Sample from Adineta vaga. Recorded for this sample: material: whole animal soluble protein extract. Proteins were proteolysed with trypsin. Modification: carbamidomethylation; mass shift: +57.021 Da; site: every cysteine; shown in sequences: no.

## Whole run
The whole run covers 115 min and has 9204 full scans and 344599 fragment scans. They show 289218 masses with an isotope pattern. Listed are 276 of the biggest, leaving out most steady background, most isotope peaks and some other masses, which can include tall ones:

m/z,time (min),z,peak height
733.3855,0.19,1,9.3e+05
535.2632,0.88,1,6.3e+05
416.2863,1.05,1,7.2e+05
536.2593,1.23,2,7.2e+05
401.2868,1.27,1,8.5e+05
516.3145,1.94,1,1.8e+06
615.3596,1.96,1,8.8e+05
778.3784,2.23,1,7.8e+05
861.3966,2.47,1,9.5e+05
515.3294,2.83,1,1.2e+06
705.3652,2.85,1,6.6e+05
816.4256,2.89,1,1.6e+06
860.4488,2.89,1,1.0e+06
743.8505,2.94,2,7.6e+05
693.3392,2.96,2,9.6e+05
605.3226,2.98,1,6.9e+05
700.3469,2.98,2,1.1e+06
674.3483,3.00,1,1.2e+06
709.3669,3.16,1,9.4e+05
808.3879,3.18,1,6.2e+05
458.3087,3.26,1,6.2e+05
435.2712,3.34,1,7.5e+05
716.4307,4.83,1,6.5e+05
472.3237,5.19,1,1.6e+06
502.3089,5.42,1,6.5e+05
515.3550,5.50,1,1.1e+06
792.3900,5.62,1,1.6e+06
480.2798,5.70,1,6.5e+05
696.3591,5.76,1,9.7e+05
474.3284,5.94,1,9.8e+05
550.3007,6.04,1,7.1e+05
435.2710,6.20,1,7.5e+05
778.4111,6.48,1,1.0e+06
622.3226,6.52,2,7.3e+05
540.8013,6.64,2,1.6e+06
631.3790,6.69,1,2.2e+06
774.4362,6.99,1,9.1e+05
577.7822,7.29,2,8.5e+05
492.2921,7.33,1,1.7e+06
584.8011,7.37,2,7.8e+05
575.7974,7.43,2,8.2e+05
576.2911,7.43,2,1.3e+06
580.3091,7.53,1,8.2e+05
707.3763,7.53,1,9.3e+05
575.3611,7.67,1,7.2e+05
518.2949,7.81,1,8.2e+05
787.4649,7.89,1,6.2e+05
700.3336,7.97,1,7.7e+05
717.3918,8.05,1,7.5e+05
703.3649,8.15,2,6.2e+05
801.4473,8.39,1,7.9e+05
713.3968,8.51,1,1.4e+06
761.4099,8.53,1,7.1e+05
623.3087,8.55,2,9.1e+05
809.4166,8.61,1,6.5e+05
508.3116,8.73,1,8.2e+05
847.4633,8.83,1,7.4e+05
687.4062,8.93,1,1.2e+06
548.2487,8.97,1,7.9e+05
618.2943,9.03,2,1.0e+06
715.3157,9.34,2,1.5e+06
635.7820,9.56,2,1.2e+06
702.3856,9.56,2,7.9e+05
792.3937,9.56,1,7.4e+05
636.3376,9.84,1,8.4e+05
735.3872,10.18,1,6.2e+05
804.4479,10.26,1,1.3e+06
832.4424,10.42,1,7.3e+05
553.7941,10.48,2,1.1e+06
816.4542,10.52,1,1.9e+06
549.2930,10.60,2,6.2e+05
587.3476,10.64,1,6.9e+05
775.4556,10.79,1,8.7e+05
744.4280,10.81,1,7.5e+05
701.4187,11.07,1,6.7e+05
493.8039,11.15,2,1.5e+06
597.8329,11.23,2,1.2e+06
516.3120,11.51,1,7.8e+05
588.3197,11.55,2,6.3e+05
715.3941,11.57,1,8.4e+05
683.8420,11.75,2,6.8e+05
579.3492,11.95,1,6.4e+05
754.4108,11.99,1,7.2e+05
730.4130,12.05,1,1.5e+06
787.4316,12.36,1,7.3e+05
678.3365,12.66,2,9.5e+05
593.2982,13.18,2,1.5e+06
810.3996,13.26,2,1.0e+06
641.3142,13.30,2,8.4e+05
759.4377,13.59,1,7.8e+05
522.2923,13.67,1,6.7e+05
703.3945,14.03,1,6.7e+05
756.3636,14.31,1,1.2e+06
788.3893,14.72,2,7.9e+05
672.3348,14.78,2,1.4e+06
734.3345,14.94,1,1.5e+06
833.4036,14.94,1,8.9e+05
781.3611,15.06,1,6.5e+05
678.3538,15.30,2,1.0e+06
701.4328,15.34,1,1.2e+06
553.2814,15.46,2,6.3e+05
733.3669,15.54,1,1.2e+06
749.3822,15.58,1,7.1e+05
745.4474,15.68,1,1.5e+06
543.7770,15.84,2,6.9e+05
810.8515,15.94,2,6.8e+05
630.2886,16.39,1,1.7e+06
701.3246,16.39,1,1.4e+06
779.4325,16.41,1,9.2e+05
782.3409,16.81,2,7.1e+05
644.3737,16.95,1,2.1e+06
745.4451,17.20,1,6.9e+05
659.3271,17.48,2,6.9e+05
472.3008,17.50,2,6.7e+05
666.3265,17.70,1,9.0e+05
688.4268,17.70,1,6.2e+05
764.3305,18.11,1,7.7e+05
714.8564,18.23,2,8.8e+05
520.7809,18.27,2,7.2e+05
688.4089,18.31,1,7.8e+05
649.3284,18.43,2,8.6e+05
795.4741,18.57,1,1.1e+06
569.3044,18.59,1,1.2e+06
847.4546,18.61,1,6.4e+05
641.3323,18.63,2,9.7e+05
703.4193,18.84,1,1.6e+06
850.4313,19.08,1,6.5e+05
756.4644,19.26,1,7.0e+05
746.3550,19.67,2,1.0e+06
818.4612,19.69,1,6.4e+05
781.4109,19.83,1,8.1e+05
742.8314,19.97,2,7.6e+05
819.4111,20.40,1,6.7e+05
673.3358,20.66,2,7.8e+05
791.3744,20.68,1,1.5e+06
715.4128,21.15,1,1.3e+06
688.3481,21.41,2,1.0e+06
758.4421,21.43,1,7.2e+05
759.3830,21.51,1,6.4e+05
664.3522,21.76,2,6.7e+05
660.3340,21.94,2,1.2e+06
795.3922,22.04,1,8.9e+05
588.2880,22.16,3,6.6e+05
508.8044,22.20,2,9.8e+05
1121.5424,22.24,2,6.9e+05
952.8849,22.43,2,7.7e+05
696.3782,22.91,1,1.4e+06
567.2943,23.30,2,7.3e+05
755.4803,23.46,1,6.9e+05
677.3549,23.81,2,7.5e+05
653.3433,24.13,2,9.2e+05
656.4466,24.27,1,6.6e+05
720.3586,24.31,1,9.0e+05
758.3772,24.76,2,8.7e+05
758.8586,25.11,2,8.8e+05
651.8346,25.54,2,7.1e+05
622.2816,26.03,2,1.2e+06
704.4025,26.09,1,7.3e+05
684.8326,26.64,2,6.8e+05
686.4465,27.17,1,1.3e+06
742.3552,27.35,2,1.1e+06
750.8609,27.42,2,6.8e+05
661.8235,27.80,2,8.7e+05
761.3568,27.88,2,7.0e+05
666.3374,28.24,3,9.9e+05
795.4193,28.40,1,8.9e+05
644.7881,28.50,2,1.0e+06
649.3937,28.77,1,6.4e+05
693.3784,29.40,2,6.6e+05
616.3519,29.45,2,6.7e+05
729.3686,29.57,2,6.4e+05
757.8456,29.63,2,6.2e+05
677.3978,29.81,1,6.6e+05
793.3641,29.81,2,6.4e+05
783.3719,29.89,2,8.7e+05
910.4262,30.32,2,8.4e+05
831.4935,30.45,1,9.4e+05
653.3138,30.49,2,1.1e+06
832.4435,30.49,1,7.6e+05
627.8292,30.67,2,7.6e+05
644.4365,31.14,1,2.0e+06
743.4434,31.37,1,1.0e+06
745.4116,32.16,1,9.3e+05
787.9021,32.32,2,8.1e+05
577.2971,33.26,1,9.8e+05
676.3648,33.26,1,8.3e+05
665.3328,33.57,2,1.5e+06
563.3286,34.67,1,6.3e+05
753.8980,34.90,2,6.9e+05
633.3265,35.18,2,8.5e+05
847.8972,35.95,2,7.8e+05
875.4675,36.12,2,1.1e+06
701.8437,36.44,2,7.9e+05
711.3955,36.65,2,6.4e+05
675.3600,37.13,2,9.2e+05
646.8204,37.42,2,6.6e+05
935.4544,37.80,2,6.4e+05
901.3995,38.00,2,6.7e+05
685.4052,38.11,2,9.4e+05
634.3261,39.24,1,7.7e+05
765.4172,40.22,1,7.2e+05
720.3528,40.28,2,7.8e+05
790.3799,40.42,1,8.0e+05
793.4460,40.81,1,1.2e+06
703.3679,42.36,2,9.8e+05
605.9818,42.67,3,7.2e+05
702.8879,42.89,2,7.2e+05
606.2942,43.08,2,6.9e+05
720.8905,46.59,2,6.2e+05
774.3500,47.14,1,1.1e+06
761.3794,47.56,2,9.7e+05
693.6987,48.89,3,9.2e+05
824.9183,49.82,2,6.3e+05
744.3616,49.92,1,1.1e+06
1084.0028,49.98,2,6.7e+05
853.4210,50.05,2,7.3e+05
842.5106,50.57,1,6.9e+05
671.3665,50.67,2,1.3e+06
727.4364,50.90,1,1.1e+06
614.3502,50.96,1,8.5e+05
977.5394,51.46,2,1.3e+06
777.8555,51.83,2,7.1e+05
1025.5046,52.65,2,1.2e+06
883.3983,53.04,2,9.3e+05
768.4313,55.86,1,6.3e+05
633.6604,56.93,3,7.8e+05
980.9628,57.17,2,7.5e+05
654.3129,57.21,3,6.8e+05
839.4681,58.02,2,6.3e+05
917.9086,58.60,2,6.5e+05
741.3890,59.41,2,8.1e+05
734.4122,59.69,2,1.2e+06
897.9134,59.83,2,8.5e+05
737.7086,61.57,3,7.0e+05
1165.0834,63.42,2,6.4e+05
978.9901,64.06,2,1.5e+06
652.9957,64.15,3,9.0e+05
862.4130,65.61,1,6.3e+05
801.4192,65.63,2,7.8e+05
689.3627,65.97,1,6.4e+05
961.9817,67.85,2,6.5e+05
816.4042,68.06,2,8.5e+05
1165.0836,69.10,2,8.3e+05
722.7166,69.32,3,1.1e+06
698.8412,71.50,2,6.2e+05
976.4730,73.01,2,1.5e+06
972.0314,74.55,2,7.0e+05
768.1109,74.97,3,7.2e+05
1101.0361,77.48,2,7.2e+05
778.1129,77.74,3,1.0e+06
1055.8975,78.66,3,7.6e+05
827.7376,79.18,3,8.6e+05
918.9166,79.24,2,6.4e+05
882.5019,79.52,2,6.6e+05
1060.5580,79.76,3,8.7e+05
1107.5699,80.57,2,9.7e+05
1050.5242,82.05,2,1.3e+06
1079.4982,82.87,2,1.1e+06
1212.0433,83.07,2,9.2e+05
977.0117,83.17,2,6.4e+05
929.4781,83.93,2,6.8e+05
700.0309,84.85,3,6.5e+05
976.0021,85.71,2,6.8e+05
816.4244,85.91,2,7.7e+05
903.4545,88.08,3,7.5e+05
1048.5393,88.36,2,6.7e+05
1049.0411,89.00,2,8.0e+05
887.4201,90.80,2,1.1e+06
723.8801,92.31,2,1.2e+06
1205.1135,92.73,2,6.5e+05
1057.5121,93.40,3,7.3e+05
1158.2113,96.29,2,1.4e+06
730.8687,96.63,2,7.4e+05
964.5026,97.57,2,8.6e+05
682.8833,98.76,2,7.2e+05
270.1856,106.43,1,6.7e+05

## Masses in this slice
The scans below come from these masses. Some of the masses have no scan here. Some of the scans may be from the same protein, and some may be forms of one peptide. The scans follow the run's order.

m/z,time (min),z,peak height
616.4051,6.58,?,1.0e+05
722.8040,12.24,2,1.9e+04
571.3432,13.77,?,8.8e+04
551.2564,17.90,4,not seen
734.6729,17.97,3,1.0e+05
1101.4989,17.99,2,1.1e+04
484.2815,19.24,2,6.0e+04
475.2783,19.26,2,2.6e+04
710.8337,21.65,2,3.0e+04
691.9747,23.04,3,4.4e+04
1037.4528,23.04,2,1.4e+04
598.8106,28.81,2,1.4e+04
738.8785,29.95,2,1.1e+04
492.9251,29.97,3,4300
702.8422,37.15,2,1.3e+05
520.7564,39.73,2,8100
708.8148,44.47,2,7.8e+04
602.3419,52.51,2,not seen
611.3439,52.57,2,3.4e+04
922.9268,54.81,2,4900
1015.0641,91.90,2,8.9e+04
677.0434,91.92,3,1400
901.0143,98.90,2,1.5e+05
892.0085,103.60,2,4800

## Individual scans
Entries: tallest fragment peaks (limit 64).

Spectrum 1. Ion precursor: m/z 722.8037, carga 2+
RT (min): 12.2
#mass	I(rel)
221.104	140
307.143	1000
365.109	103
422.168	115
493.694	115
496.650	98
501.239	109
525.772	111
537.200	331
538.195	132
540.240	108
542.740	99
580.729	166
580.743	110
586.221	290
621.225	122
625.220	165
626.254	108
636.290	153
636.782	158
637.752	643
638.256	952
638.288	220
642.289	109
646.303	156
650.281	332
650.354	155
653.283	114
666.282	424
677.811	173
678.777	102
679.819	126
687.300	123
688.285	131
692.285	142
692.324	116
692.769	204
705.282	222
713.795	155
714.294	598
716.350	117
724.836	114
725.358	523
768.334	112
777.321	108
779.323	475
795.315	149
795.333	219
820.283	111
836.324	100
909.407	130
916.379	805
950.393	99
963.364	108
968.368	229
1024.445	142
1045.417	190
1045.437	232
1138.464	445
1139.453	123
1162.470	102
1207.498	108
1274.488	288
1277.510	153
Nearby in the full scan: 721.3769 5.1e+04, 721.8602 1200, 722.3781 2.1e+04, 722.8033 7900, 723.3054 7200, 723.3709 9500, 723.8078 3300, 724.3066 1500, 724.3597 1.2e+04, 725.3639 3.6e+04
Proposed sequence: AVNDEHELDDCK, probability 99%
Interpreted peaks: y2 (307.143); y10²⁺ isotope (638.256); y7 (916.379); y10²⁺ (637.752); parent-NH3²⁺ (714.294); y6 (779.323); b10 (1138.464); b6 (666.282); y5 (650.281); y4 (537.200); y10 (1274.488); a6 (638.288); b7 (795.333); y8 (1045.417); y9²⁺ (580.729); parent-H2O²⁺ (713.795); y3 (422.168); b7-H2O (777.321); y11-NH3²⁺ (678.777)

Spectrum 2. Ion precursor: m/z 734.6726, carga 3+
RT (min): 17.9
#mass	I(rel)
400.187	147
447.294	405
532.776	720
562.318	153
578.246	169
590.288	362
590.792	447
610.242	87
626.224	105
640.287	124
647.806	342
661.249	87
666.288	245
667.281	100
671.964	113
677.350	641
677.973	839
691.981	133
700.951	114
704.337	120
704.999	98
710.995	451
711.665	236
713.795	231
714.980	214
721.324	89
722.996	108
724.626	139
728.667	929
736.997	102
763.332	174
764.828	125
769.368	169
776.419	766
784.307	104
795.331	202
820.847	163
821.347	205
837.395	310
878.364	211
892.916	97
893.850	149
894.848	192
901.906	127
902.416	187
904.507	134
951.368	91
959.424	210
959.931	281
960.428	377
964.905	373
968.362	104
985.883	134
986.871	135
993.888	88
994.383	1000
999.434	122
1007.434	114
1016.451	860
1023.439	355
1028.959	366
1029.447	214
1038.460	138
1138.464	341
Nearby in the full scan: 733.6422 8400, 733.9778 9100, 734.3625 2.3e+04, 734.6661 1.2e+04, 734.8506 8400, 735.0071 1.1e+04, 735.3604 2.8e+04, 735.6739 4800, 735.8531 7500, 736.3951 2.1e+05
Compared with scan 1, the neutral mass is about 757.40 Da heavier. Recurring here: that scan's b6, b7 and b10. Shifted by that mass, divided by the ion's charge: scan 1's y9²⁺ to 959.424 (y16²⁺ here), y10²⁺ to 1016.451 (y17²⁺ here).
Proposed sequence: AVNDEHELDDCKVDDATKK, probability 99%
Interpreted peaks: parent-H2O³⁺ (728.667); y17²⁺ (1016.451); y17³⁺ (677.973); y7 (776.419); y9²⁺ (532.776); y6 (677.350); y18³⁺ (710.995); y10²⁺ isotope (590.792); y4 (447.294); y16²⁺ 2nd isotope (960.428); y10²⁺ (590.288); b9 (1023.439); y11²⁺ (647.806); b10 (1138.464); y14²⁺ (837.395); y16²⁺ isotope (959.931); b6 (666.288); b12²⁺ (713.795); b15²⁺ (878.364); y16²⁺ (959.424); b14²⁺ isotope (821.347); b7 (795.331); y15²⁺ isotope (902.416); b13²⁺ (763.332); b14²⁺ (820.847); y5 (562.318); b4 (400.187); y8 (904.507); y15²⁺ (901.906); y12²⁺ (704.337); y17-H2O²⁺ (1007.434); y15-H2O²⁺ (892.916)

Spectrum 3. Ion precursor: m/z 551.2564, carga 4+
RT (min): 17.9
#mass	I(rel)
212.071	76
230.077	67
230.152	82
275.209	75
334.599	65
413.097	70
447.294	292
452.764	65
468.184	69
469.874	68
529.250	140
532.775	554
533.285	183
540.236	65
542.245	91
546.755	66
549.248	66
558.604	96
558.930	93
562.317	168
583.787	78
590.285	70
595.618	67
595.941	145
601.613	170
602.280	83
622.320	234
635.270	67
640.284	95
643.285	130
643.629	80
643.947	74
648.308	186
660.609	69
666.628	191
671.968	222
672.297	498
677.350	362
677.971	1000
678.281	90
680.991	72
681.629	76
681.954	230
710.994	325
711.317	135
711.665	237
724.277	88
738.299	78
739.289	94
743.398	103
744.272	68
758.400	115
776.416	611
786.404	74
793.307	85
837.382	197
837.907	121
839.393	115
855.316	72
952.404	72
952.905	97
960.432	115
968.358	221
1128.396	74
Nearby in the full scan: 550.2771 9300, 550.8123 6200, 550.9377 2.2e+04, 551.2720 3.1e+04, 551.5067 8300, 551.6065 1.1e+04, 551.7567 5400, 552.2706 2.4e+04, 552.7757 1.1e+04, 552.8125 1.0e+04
Same neutral mass as scan 2, in a different charge state and at about the same time. Shared peaks include scan 2's y4, y5, y6, y7, y9²⁺, y10²⁺, y17³⁺ and y18³⁺.
Proposed sequence: AVNDEHELDDCKVDDATKK, probability 99%
Interpreted peaks: y17³⁺ (677.971); y7 (776.416); y9²⁺ (532.775); y6 (677.350); y18³⁺ (710.994); y4 (447.294); y15³⁺ (601.613); y5 (562.317); y7-H2O (758.400); y14³⁺ (558.604); int(TK) (230.152); y2 (275.209); y10²⁺ (590.285); int(ND) (230.077); parent-H2O⁴⁺ (546.755); y8²⁺ (452.764)

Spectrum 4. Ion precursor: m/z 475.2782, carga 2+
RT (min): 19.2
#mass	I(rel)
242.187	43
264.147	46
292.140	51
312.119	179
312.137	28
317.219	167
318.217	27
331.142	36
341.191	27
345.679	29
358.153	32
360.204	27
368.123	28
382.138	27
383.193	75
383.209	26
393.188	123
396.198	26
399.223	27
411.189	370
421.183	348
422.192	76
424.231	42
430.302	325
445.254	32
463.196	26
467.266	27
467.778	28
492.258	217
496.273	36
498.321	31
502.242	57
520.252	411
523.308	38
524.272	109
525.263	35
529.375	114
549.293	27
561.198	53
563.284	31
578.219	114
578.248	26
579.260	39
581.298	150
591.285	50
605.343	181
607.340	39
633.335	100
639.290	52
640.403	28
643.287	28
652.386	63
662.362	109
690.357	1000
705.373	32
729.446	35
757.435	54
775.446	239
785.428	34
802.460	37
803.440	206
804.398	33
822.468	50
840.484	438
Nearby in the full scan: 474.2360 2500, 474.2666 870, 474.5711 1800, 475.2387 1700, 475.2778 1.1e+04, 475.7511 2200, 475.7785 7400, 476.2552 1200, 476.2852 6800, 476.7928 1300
Proposed sequence: HT[-18.0106]AEVLGLK, probability 75%; alternatively HTAE[-18.0106]VLGLK, probability 10%
Interpreted peaks (first sequence): b7 (690.357); b5 (520.252); b4 (421.183); y4 (430.302); a8 (775.446); a5 (492.258); b8 (803.440); a6 (605.343); y3 (317.219); a4 (393.188); y5 (529.375); a7 (662.362); b6 (633.335); int(T[-18.0106]AEV) (383.193); b5-H2O (502.242); b3 (292.140); a3 (264.147); y2-H2O (242.187); y7 (729.446); b8-H2O (785.428); b7²⁺ (345.679); y6-H2O (640.403); int(EVLG) (399.223)

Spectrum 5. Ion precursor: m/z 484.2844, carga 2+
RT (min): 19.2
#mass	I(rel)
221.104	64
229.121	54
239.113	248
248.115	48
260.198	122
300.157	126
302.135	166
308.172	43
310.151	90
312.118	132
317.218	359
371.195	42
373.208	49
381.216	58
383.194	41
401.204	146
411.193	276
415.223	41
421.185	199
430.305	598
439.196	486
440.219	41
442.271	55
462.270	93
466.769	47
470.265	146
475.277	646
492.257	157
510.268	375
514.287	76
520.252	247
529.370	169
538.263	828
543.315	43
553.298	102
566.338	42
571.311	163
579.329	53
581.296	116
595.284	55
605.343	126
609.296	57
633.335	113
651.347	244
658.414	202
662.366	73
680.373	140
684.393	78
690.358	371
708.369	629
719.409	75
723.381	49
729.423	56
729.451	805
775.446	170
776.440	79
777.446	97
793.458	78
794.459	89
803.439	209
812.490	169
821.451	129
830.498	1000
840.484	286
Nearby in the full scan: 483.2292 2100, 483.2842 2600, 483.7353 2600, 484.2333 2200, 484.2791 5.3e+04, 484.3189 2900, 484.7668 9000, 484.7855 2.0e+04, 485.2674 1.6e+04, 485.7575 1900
Proposed sequence: HTAEVLGLK, probability 99%
Interpreted peaks: y8 (830.498); b5 (538.263); y7 (729.451); parent-H2O²⁺ (475.277); b7 (708.369); y4 (430.305); b4 (439.196); a5 (510.268); b7-H2O (690.358); y3 (317.218); b2 (239.113); b5-H2O (520.252); b6 (651.347); b8-H2O (803.439); y6 (658.414); b4-H2O (421.185); y5 (529.370); y8-H2O (812.490); int(TAE) (302.135); int(TAEV) (401.204); a7 (680.373); b8 (821.451); int(AEV) (300.157); y2 (260.198); b6-H2O (633.335); b3 (310.151); a8 (793.458); b2-H2O (221.104); int(EV) (229.121)

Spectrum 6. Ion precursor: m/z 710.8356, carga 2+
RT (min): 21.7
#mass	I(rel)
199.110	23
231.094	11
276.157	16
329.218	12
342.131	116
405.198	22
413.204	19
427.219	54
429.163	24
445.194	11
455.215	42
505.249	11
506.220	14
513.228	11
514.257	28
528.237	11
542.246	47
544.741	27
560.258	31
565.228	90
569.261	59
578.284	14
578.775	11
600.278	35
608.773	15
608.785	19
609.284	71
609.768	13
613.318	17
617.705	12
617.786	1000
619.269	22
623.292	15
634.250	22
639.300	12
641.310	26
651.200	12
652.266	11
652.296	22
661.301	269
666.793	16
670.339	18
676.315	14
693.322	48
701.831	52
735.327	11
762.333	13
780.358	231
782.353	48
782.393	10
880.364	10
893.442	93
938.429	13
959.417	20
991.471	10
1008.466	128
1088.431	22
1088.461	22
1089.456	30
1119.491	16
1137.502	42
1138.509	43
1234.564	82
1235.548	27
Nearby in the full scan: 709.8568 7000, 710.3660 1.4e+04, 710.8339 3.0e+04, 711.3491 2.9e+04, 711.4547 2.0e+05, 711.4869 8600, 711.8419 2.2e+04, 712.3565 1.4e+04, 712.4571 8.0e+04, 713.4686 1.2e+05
Proposed sequence: no peptide assigned

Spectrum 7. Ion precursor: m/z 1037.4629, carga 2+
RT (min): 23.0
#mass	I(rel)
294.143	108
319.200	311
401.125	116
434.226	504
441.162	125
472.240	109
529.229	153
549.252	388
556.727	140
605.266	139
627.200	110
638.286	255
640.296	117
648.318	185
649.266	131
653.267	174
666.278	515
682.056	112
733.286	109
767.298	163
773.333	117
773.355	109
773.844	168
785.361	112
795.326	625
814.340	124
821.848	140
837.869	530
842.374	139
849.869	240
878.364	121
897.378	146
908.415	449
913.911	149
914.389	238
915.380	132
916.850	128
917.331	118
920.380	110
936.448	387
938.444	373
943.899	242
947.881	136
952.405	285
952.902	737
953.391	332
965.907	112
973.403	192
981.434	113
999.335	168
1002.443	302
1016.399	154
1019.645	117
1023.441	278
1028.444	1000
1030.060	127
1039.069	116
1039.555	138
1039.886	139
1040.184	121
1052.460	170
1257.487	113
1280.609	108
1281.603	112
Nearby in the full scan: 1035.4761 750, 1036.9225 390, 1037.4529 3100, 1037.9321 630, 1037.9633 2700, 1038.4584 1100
Relative to scan 2, this peptide measures about 128.08 Da lighter. The peaks in common include that scan's b6, b7, b9 and b15²⁺. Shifted by that mass, divided by the ion's charge: scan 2's y5 to 434.226 (y4 here), y6 to 549.252 (y5 here), y12²⁺ to 640.296 (y11²⁺ here), y14²⁺ to 773.355 (y13²⁺ here), y15²⁺ to 837.869 (y14²⁺ here).
Proposed sequence: AVNDEHELDDCKVDDATK, probability 99%
Interpreted peaks: parent-H2O²⁺ (1028.444); b7 (795.326); y14²⁺ (837.869); b6 (666.278); y4 (434.226); b8 (908.415); y5 (549.252); y8 (936.448); y3 (319.200); y16²⁺ (952.405); b9 (1023.441); y16-NH3²⁺ (943.899); y6 (648.318); b5 (529.229); b6-NH3 (649.266); b15²⁺ (878.364); y11²⁺ (640.296); y13²⁺ (773.355)

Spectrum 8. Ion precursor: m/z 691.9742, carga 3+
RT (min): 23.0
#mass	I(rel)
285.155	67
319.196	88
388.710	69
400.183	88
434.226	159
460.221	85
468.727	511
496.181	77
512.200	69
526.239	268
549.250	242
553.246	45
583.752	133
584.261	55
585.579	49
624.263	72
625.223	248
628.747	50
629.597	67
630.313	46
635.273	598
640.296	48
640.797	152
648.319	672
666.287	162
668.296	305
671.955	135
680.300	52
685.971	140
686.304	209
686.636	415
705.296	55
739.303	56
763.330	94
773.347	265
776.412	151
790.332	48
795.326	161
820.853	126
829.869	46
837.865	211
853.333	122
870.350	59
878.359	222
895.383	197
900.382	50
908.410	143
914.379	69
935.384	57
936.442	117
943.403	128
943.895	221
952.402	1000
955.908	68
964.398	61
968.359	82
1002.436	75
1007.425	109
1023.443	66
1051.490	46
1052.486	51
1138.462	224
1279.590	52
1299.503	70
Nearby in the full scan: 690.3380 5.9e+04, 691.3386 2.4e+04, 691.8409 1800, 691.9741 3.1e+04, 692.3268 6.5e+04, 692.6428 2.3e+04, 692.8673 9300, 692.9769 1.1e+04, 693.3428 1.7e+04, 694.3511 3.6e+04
Same neutral mass as scan 7, at another charge and at about the same time. The peaks in common include that scan's y4, y5, y6, y8, y11²⁺, y13²⁺, y14²⁺ and y16²⁺.
Proposed sequence: AVNDEHELDDCKVDDATK, probability 99%
Interpreted peaks: y16²⁺ (952.402); y6 (648.319); y16³⁺ (635.273); y8²⁺ (468.727); parent-NH3³⁺ isotope (686.636); y17³⁺ (668.296); y9²⁺ (526.239); y13²⁺ (773.347); y5 (549.250); b10 (1138.462); b15²⁺ (878.359); y16-NH3²⁺ (943.895); y14²⁺ (837.865); parent-NH3³⁺ (686.304); y15²⁺ (895.383); b6 (666.287); b7 (795.326); y4 (434.226); y7 (776.412); b8 (908.410); parent-H2O³⁺ (685.971); y10²⁺ (583.752); y16-H2O²⁺ (943.403); b14²⁺ (820.853); y8 (936.442); b13²⁺ (763.330); y3 (319.196); b4 (400.183); y8-NH3²⁺ (460.221); int(NDEH) (496.181); y7²⁺ (388.710); b5-NH3 (512.200); b3 (285.155); b9 (1023.443); b17²⁺ (964.398); b12-NH3²⁺ (705.296); y11 (1279.590); y11²⁺ (640.296); y6-H2O (630.313)

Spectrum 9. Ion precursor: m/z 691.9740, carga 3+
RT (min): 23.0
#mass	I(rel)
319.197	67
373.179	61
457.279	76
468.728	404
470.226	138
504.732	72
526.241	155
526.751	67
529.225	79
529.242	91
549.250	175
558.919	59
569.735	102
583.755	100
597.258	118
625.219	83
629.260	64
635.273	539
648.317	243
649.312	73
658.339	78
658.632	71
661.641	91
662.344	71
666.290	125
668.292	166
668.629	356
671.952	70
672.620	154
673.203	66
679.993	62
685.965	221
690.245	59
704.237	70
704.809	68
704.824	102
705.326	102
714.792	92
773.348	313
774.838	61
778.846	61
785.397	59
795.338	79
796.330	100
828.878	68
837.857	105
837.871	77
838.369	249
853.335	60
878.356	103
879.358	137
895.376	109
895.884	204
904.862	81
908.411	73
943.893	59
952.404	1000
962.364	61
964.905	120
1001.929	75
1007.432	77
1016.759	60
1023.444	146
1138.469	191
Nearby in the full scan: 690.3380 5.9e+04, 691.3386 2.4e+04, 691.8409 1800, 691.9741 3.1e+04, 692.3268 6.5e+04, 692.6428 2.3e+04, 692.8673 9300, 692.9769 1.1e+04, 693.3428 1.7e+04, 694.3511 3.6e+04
Same precursor as scan 8 and at about the same time. Shared peaks include that scan's y9²⁺, y10²⁺, y13²⁺, y14²⁺, y15²⁺, y16²⁺, y16³⁺ and y17³⁺.
Proposed sequence: AVNDEHELDDCKVDDATK, probability 99%
Interpreted peaks: y16²⁺ (952.404); y16³⁺ (635.273); y8²⁺ (468.728); y17³⁺ isotope (668.629); y13²⁺ (773.348); y6 (648.317); parent-H2O³⁺ (685.965); y15²⁺ isotope (895.884); b10 (1138.469); y5 (549.250); y17³⁺ (668.292); y9²⁺ (526.241); b9 (1023.444); b6 (666.290); y15³⁺ (597.258); y15²⁺ (895.376); b15²⁺ (878.356); y12²⁺ (704.824); y12²⁺ isotope (705.326); b10²⁺ (569.735); y10²⁺ (583.755); b16-H2O²⁺ (904.862); b5 (529.225); b7 (795.338); y14²⁺ (837.871); y17²⁺ (1001.929); b8 (908.411); y14-H2O²⁺ (828.878); y3 (319.197); y16-NH3²⁺ (943.893)

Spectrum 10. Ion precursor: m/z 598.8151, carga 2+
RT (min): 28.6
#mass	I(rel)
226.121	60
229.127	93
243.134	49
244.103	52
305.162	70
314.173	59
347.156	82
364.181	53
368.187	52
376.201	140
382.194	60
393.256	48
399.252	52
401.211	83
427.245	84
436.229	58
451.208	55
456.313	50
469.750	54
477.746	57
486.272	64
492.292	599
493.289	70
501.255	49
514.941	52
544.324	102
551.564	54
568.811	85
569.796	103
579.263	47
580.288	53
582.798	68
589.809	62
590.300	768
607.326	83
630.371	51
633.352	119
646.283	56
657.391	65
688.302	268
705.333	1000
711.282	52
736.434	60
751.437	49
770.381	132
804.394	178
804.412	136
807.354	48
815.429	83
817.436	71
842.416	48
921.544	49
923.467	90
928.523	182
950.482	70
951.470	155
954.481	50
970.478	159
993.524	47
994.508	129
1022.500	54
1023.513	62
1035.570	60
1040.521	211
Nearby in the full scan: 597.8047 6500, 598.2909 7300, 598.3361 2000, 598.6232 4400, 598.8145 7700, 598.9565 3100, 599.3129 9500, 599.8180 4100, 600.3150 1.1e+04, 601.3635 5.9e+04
Proposed sequence: RAGAAYDVFAR, probability 99%
Interpreted peaks: b7 (705.333); b6 (590.300); y4 (492.292); b7-NH3 (688.302); y10 (1040.521); b8 (804.394); b9 (951.470); y3-NH3 (376.201); y6 (770.381); a10 (994.508); y2-NH3 (229.127); b5 (427.245); y5 (607.326); parent-H2O²⁺ (589.809); b10 (1022.500)

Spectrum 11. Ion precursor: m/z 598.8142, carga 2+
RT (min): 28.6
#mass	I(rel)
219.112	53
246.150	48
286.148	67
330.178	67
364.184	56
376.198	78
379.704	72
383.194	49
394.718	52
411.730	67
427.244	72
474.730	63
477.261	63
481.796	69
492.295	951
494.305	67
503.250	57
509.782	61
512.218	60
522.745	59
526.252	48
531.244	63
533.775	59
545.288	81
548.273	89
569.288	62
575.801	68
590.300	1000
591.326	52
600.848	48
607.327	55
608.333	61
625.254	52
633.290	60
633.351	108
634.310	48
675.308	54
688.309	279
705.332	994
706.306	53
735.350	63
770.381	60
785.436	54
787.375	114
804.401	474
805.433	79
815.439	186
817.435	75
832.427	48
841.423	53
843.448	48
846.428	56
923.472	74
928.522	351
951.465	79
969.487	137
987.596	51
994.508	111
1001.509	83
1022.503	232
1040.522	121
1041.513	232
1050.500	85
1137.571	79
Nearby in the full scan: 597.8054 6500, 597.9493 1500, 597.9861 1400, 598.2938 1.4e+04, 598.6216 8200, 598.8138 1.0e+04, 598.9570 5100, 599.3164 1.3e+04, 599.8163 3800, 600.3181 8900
Same precursor as scan 10 and at about the same time. Shared peaks include that scan's b7, b8, b9, b10, y4, y5, y6 and y10.
Proposed sequence: RAGAAYDVFAR, probability 99%
Interpreted peaks: b6 (590.300); b7 (705.332); y4 (492.295); b8 (804.401); b7-NH3 (688.309); b10 (1022.503); y9 (969.487); y10 (1040.522); b8-NH3 (787.375); a10 (994.508); b9 (951.465); y3-NH3 (376.198); a9 (923.472); b5 (427.244); y6 (770.381); b10-NH3²⁺ (503.250); y5 (607.327); int(FA) (219.112); y7 (841.423)

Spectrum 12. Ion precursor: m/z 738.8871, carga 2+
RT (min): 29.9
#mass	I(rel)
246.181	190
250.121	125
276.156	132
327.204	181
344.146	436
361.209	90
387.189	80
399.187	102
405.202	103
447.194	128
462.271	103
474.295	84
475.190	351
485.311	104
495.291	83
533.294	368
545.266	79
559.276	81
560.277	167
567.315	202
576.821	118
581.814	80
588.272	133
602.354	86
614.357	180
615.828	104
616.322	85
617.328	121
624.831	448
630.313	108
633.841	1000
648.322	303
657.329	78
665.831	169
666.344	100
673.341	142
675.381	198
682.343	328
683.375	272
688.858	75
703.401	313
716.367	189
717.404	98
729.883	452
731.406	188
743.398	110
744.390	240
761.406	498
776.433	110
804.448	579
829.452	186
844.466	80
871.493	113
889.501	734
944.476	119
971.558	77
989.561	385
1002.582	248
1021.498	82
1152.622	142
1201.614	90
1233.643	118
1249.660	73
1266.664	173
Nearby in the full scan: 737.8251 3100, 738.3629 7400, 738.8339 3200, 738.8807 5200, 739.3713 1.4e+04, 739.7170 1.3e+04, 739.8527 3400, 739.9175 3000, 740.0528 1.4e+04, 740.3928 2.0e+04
Proposed sequence: IDDMIKLDKEEK, probability 99%
Interpreted peaks: y7 (889.501); y6 (761.406); parent-H2O²⁺ (729.883); y10²⁺ (624.831); b3 (344.146); y4 (533.294); b4 (475.190); y11²⁺ (682.343); y5 (648.322); y8 (1002.582); y9²⁺ (567.315); b6 (716.367); b7 (829.452); b11²⁺ (665.831); a5 (560.277); y11-H2O²⁺ (673.341); b5 (588.272); y2 (276.156); a4 (447.194); b8 (944.476); y7-H2O (871.493); y6-H2O (743.398); y5-H2O (630.313); int(KLDK) (485.311); y10-H2O²⁺ (615.828); y3 (405.202); b10 (1201.614); y10-NH3²⁺ (616.322); y3-H2O (387.189)

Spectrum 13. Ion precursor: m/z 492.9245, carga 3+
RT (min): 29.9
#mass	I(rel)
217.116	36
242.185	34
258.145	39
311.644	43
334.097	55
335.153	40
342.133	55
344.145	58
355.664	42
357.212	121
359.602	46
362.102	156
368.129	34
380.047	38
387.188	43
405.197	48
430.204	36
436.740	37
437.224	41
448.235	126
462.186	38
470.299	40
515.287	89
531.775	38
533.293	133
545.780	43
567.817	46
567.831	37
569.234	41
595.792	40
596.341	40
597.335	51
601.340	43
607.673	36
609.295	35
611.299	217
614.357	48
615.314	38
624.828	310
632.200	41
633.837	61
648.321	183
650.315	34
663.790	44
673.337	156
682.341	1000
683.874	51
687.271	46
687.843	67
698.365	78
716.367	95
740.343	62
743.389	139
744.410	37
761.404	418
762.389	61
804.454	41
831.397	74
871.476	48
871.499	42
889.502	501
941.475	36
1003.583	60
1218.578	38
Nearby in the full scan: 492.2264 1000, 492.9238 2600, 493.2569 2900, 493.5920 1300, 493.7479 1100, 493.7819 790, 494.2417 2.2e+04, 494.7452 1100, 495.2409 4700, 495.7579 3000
The same neutral mass as scan 12, in a different charge state and at about the same time. Recurring here: scan 12's b6, y3, y4, y5, y6, y7, y10²⁺ and y11²⁺.
Proposed sequence: IDDMIKLDKEEK, probability 99%
Interpreted peaks: y11²⁺ (682.341); y7 (889.502); y6 (761.404); y10²⁺ (624.828); y5 (648.321); int(DDM) (362.102); y11-H2O²⁺ (673.337); y6-H2O (743.389); y4 (533.293); int(KLD) (357.212); b6 (716.367); y4-H2O (515.287); b3 (344.145); y3 (405.197); y3-H2O (387.188); int(IKLD) (470.299); y2-H2O (258.145); y7-NH3²⁺ (436.740); int(IK) (242.185)

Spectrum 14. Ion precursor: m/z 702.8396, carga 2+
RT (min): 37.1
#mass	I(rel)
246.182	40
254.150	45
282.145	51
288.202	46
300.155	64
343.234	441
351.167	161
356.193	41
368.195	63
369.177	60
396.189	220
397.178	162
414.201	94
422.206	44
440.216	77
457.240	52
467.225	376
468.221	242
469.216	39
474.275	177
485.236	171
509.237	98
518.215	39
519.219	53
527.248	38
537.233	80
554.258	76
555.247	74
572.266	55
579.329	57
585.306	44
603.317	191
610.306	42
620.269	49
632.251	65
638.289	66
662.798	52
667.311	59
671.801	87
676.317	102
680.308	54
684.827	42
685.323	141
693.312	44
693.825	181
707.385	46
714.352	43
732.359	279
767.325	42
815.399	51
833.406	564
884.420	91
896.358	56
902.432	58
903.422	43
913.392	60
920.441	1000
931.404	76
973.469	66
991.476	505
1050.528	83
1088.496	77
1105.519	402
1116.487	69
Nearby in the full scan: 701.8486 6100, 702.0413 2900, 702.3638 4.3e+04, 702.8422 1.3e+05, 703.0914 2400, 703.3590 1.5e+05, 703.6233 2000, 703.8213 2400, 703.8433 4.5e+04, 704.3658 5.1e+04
Proposed sequence: EGLNASTEEMPVK, probability 99%
Interpreted peaks: y8 (920.441); y7 (833.406); y9 (991.476); y3 (343.234); y10 (1105.519); b5-H2O (467.225); y6 (732.359); b4-H2O (396.189); y5 (603.317); y4 (474.275); b5 (485.236); b4 (414.201); y10-NH3 (1088.496); b9 (931.404); b6-H2O (554.258); y9-H2O (973.469); b3 (300.155); b9-H2O (913.392); y8-H2O (902.432); b6 (572.266); a5 (457.240); b3-H2O (282.145); y7-H2O (815.399); y5-H2O (585.306); y6-H2O (714.352); y8-NH3 (903.422); int(GLNA) (356.193); y2 (246.182)

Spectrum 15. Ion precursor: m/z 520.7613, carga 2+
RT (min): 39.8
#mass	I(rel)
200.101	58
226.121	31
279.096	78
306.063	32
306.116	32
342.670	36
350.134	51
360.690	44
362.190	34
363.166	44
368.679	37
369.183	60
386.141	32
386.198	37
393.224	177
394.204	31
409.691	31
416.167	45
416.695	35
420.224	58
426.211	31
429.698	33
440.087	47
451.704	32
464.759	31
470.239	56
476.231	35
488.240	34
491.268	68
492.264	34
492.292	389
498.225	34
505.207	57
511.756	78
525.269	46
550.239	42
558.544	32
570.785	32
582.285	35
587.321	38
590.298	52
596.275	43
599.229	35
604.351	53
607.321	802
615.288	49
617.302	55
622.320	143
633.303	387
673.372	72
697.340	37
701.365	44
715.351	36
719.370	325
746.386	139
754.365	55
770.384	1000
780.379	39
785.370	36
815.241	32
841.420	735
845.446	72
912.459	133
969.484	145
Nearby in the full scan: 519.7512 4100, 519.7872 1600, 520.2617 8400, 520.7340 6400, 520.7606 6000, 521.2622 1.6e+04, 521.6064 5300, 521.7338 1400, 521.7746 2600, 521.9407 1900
Compared with scan 11, this peptide measures about 156.11 Da lighter. The peaks in common include scan 11's y4, y5, y6, y7 and y9.
Proposed sequence: AGAAYDVFAR, probability 99%
Interpreted peaks: y6 (770.384); y5 (607.321); y7 (841.420); y4 (492.292); y3 (393.224); y9 (969.484); y8 (912.459); int(YD) (279.096); parent-H2O²⁺ (511.756); b3 (200.101); y5-NH3 (590.298); int(AYD) (350.134); int(GAAY) (363.166); y9-H2O²⁺ (476.231)

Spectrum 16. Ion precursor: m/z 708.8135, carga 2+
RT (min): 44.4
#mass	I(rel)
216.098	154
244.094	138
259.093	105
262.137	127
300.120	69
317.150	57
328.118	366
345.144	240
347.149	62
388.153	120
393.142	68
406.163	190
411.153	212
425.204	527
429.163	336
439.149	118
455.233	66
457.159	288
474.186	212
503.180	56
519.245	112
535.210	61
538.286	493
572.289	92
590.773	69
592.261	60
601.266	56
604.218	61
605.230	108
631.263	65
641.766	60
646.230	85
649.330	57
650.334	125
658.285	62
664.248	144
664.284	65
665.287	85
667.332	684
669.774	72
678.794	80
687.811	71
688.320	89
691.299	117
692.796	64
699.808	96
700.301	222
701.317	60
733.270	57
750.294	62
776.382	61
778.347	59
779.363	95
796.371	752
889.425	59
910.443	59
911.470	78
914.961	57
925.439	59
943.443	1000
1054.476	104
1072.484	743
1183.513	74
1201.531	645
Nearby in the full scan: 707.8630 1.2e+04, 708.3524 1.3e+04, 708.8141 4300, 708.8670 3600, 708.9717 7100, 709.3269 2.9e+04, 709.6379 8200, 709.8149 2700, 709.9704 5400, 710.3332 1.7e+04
Proposed sequence: TNEEFEELYDK, probability 99%
Interpreted peaks: y7 (943.443); y6 (796.371); y8 (1072.484); y5 (667.332); y9 (1201.531); y3 (425.204); y4 (538.286); b3-NH3 (328.118); b4-NH3 (457.159); b3 (345.144); parent-NH3²⁺ (700.301); b4 (474.186); int(EEF) (406.163); b2 (216.098); int(NE) (244.094); y2 (262.137); int(EEF-H2O) (388.153); int(FEEL) (519.245); int(EE) (259.093); y8-H2O (1054.476); parent-H2O²⁺ (699.808); y9-H2O (1183.513); y10²⁺ (658.285); b6 (750.294); b5-NH3 (604.218); y9-H2O²⁺ (592.261); y7-H2O (925.439); a3 (317.150); y5-H2O (649.330); b6-NH3 (733.270); y9²⁺ (601.266)

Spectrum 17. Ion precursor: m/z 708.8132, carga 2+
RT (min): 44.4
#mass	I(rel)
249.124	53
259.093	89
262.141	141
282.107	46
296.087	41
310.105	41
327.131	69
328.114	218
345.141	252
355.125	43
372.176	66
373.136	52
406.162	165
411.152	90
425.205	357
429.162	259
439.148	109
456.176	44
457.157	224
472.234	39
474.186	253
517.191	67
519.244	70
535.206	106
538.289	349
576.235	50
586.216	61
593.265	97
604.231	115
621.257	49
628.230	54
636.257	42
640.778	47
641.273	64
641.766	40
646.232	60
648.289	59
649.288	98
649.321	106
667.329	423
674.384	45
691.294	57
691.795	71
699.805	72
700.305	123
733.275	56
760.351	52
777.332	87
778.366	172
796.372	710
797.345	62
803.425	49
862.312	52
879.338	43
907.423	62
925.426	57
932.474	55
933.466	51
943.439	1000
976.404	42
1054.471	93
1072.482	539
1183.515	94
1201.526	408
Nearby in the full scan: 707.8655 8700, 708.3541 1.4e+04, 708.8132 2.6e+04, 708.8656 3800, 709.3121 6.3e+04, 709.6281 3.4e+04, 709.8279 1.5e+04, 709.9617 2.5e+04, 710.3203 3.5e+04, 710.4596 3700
Same precursor as scan 16 and at about the same time. The peaks in common include that scan's y2, y3, y4, y5, y6, y7, y8 and y9.
Proposed sequence: TNEEFEELYDK, probability 99%
Interpreted peaks: y7 (943.439); y6 (796.372); y8 (1072.482); y5 (667.329); y9 (1201.526); y3 (425.205); y4 (538.289); b4 (474.186); b3 (345.141); b4-NH3 (457.157); b3-NH3 (328.114); y6-H2O (778.366); int(EEF) (406.162); y2 (262.141); parent-NH3²⁺ (700.305); b5-NH3 (604.231); int(EEFE) (535.206); y5-H2O (649.321); y10-H2O²⁺ (649.288); y9-H2O (1183.515); y8-H2O (1054.471); int(EE) (259.093); parent-H2O²⁺ (699.805); int(FEEL) (519.244); b3-H2O (327.131); int(EEL) (372.176); y7-H2O (925.426); b6-NH3 (733.275); int(NEE) (373.136); b7-NH3 (862.312); b5 (621.257); b4-H2O (456.176); int(NEE-H2O) (355.125); b7 (879.338)

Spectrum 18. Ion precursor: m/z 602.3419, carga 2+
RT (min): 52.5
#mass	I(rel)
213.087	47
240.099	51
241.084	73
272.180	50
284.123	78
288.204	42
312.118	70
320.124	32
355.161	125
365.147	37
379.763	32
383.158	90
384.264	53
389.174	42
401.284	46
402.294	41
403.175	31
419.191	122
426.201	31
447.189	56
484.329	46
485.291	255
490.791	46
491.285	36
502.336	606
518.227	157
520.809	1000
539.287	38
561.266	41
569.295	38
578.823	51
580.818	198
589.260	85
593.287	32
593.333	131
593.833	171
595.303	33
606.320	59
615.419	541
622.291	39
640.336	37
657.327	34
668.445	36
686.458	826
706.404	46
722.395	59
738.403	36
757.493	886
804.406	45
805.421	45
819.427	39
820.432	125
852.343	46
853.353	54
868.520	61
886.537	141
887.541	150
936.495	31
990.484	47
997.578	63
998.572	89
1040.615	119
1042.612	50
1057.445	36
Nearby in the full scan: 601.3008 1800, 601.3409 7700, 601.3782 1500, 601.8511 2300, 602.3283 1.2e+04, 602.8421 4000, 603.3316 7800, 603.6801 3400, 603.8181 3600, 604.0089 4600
Proposed sequence: YAT[-18.0106]EAAITILR, probability 90%
Interpreted peaks: y10²⁺ (520.809); y7 (757.493); y6 (686.458); y4 (502.336); y5 (615.419); y9²⁺ (485.291); parent-NH3²⁺ (593.833); b5 (518.227); y8 isotope (887.541); y8 (886.537); parent-H2O²⁺ (593.333); int(AT[-18.0106]EA) (355.161); a4 (419.191); y10 (1040.615); b6 (589.260); int(AT[-18.0106]E) (284.123); y8-H2O (868.520); b4 (447.189); y3-NH3 (384.264); int(T[-18.0106]E) (213.087); y3 (401.284); y4-H2O (484.329); y2 (288.204); a6 (561.266); y6-H2O (668.445)

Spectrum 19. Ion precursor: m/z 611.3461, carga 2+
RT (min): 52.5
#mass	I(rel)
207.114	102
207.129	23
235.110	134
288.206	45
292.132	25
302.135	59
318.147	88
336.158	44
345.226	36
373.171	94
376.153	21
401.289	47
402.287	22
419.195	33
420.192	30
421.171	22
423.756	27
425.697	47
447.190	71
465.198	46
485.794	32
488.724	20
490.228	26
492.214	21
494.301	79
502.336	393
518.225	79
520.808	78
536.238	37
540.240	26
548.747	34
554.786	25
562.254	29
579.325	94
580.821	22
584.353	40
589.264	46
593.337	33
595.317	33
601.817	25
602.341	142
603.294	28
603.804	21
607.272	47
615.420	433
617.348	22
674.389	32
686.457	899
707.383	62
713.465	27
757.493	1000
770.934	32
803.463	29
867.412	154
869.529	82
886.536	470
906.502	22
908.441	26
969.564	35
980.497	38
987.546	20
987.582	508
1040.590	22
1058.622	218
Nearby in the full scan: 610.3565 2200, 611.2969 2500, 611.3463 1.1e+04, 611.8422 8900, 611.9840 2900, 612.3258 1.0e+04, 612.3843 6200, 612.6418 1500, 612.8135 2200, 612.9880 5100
Against scan 18, this peptide measures about 18.01 Da heavier. Recurring here: scan 18's y2, y3, y4, y5, y6, y7 and y8. Shifted by that mass, divided by the ion's charge: scan 18's b4 to 465.198, b5 to 536.238, b6 to 607.272, y9²⁺ to 494.301, y10 to 1058.622.
Proposed sequence: YATEAAITILR, probability 99%
Interpreted peaks: y7 (757.493); y6 (686.457); y9 (987.582); y8 (886.536); y5 (615.420); y4 (502.336); y10 (1058.622); parent-H2O²⁺ (602.341); b2 (235.110); a2 (207.114); int(ATEA) (373.171); b3-H2O (318.147); y9²⁺ (494.301); b5-H2O (518.225); y10-H2O²⁺ (520.808); b4-H2O (447.190); int(ATE) (302.135); b6 (607.272); y3 (401.289); b4 (465.198); b6-H2O (589.264); y2 (288.206); b3 (336.158); b5 (536.238); y9-H2O (969.564)

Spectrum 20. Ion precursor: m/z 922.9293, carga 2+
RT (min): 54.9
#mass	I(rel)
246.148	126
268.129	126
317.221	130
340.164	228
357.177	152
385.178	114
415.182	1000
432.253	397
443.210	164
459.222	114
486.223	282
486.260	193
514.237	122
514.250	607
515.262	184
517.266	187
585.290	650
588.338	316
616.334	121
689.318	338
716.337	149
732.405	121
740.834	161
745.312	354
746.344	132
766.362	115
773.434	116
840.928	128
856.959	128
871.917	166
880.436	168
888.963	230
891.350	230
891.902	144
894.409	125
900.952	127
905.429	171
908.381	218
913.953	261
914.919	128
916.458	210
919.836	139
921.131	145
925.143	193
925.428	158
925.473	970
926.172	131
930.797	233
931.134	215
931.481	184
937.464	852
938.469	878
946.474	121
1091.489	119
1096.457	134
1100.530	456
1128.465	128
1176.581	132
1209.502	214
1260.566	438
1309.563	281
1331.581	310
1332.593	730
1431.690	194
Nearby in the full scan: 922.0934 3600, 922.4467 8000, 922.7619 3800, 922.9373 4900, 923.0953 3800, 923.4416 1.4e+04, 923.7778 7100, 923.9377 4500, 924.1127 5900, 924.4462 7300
Proposed sequence: ADVEVACYGYEGVDAVK, probability 99%
Interpreted peaks: b4 (415.182); y9 isotope (938.469); y9 (937.464); b6 (585.290); b5 (514.250); y10 (1100.530); y11 (1260.566); y4 (432.253); b7 (745.312); y6 (588.338); y12 (1331.581); b8 (908.381); a5 (486.260); y8 (880.436); y3 (317.221); b10 (1128.465); b3-H2O (268.129)

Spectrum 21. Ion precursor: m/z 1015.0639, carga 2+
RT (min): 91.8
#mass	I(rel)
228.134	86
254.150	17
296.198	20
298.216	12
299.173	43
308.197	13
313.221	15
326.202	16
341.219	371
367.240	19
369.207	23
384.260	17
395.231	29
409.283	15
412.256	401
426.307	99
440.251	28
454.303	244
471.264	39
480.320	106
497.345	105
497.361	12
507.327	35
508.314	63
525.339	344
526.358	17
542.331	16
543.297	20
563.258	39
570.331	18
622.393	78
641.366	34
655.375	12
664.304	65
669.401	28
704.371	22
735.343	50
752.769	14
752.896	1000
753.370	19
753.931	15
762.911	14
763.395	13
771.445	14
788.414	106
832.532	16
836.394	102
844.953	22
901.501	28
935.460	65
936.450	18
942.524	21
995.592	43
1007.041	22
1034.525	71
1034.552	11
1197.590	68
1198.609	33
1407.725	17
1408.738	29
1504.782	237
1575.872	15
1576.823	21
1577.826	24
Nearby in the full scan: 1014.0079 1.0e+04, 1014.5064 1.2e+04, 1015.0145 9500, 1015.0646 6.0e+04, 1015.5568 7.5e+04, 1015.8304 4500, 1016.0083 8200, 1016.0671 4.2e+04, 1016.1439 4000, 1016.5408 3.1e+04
Proposed sequence: INLIAPPLYVVTATCLDR, probability 99%
Interpreted peaks: y13²⁺ (752.896); int(NLIA) (412.256); b3 (341.219); b5 (525.339); b4 (454.303); y13 (1504.782); y14²⁺ (788.414); a5 (497.345); y7 (836.394); a4 (426.307); b2 (228.134); b6 (622.393); y9 (1034.525); y10 (1197.590); y5 (664.304); y8 (935.460); b5-NH3 (508.314); y6 (735.343); b9 (995.592); y4 (563.258); b5-H2O (507.327); y12 isotope (1408.738); int(PPLYVV) (669.401); y16²⁺ (901.501); y15²⁺ (844.953); y12²⁺ (704.371); int(PPLYV) (570.331); y12 (1407.725); b8 (832.532); a3 (313.221); int(PPL) (308.197)

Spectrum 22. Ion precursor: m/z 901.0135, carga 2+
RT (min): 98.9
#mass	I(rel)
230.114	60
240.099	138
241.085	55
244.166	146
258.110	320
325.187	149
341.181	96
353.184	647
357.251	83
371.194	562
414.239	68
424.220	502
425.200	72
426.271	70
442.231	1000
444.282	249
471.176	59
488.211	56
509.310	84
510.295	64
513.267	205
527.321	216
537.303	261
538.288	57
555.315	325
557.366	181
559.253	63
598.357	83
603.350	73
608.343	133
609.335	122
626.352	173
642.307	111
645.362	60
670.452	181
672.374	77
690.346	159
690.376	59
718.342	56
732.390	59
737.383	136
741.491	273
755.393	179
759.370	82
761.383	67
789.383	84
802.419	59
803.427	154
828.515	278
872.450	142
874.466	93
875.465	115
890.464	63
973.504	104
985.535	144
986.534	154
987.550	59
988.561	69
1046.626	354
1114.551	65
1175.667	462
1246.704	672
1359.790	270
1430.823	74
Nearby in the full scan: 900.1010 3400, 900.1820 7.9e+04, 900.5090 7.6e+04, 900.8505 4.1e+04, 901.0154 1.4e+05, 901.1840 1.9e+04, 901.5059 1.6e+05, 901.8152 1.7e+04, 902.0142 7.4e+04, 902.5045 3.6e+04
Proposed sequence: EQLAIAEFASALLSIPK, probability 99%
Interpreted peaks: b4 (442.231); y12 (1246.704); b3-H2O (353.184); b3 (371.194); b4-H2O (424.220); y11 (1175.667); y10 (1046.626); b5 (555.315); b2 (258.110); y8 (828.515); y7 (741.491); y13 (1359.790); b5-H2O (537.303); y4 (444.282); a5 (527.321); y6 (670.452); y5 (557.366); b7 (755.393); b6 (626.352); y2 (244.166); b2-H2O (240.099); b7-H2O (737.383); b6-H2O (608.343); b9 (973.504); y3 (357.251); a6 (598.357); y14 (1430.823); b4-NH3 (425.200); y4-H2O (426.271); b11-NH3 (1114.551); a2 (230.114); b5-NH3 (538.288); b2-NH3 (241.085)

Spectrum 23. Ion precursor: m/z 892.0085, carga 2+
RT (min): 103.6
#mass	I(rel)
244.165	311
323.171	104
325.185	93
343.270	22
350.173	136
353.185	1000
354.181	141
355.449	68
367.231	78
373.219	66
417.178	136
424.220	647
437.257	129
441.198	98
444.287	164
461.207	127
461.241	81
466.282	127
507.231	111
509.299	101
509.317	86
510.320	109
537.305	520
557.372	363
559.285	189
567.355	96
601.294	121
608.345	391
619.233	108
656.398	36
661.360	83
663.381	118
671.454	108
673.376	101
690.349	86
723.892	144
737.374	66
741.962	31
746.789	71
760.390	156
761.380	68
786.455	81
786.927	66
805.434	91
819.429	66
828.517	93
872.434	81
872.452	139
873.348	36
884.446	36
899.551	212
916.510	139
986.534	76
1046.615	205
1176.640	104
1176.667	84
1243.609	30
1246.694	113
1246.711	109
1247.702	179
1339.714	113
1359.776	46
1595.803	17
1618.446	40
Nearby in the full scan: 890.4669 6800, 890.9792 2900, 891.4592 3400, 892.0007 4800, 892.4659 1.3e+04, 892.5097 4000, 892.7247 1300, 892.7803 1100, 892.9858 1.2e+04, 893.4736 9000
Against scan 22, this peptide measures about 18.01 Da lighter. Shared peaks include scan 22's y2, y4, y5, y8, y10, y12 and y13. Moved by the same mass: that scan's b3 to 353.185, b4 to 424.220, b5 to 537.305, b6 to 608.345, b7 to 737.374.
Proposed sequence: [-18.0106]-EQLAIAEFASALLSIPK, probability 75%
Interpreted peaks: b3 (353.185); b4 (424.220); b5 (537.305); b6 (608.345); y5 (557.372); y2 (244.165); y9 (899.551); y10 (1046.615); y4 (444.287); b13 (1339.714); y12 (1246.711); a3 (325.185); y8 (828.517); int(IAEF) (461.241); b7 (737.374); y13 (1359.776); b8 (884.446)

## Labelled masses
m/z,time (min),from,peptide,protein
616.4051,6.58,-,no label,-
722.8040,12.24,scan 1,AVNDEHELDDCK,Eukaryotic translation initiation factor 2 subunit 1 (A0A815TPX8)
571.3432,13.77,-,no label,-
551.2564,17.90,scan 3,AVNDEHELDDCKVDDATKK,Eukaryotic translation initiation factor 2 subunit 1 (A0A815TPX8)
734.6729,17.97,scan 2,AVNDEHELDDCKVDDATKK,Eukaryotic translation initiation factor 2 subunit 1 (A0A815TPX8)
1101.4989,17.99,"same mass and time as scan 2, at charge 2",AVNDEHELDDCKVDDATKK,Eukaryotic translation initiation factor 2 subunit 1 (A0A815TPX8)
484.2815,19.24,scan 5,HTAEVLGLK,Eukaryotic translation initiation factor 2 subunit 1 (A0A815TPX8)
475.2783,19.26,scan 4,HT[-18.0106]AEVLGLK (site uncertain),Eukaryotic translation initiation factor 2 subunit 1 (A0A815TPX8)
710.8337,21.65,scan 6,no label,-
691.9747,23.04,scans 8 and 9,AVNDEHELDDCKVDDATK,Eukaryotic translation initiation factor 2 subunit 1 (A0A815TPX8)
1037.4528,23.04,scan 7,AVNDEHELDDCKVDDATK,Eukaryotic translation initiation factor 2 subunit 1 (A0A815TPX8)
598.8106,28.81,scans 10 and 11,RAGAAYDVFAR,Eukaryotic translation initiation factor 2 subunit 1 (A0A815TPX8)
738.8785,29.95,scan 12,IDDMIKLDKEEK,T-complex protein 1 subunit alpha (A0A815L867)
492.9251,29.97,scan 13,IDDMIKLDKEEK,T-complex protein 1 subunit alpha (A0A815L867)
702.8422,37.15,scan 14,EGLNASTEEMPVK,Eukaryotic translation initiation factor 2 subunit 1 (A0A815TPX8)
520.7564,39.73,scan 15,AGAAYDVFAR,Eukaryotic translation initiation factor 2 subunit 1 (A0A815TPX8)
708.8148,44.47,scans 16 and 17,TNEEFEELYDK,Eukaryotic translation initiation factor 2 subunit 1 (A0A815TPX8)
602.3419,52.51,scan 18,YAT[-18.0106]EAAITILR,T-complex protein 1 subunit alpha (A0A815L867)
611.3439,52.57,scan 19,YATEAAITILR,T-complex protein 1 subunit alpha (A0A815L867)
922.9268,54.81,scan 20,ADVEVACYGYEGVDAVK,Eukaryotic translation initiation factor 2 subunit 1 (A0A815TPX8)
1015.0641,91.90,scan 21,INLIAPPLYVVTATCLDR,Eukaryotic translation initiation factor 2 subunit 1 (A0A815TPX8)
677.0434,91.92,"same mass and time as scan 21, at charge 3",INLIAPPLYVVTATCLDR,Eukaryotic translation initiation factor 2 subunit 1 (A0A815TPX8)
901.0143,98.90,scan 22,EQLAIAEFASALLSIPK,T-complex protein 1 subunit alpha (A0A815L867)
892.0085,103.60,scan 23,[-18.0106]-EQLAIAEFASALLSIPK (uncertain),"T-complex protein 1 subunit alpha (A0A815L867), if the peptide is right"

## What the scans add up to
- Scans 1, 2, 3, 4, 5, 7, 8, 9, 10, 11, 14, 15, 16, 17, 20 and 21: 10 peptides of Eukaryotic translation initiation factor 2 subunit 1 (XAT740_LOCUS40053, A0A815TPX8, Adineta ricciae). These scans cover residues 113-132, 143-172, 191-207 and 212-242 of its 359 residues.
- Scans 12, 13, 18, 19 and 22: 3 peptides of T-complex protein 1 subunit alpha (BJG266_LOCUS24620, A0A815L867, Adineta steineri). These scans cover residues 434-450 and 516-538 of its 547 residues. Scan 23 may belong here too.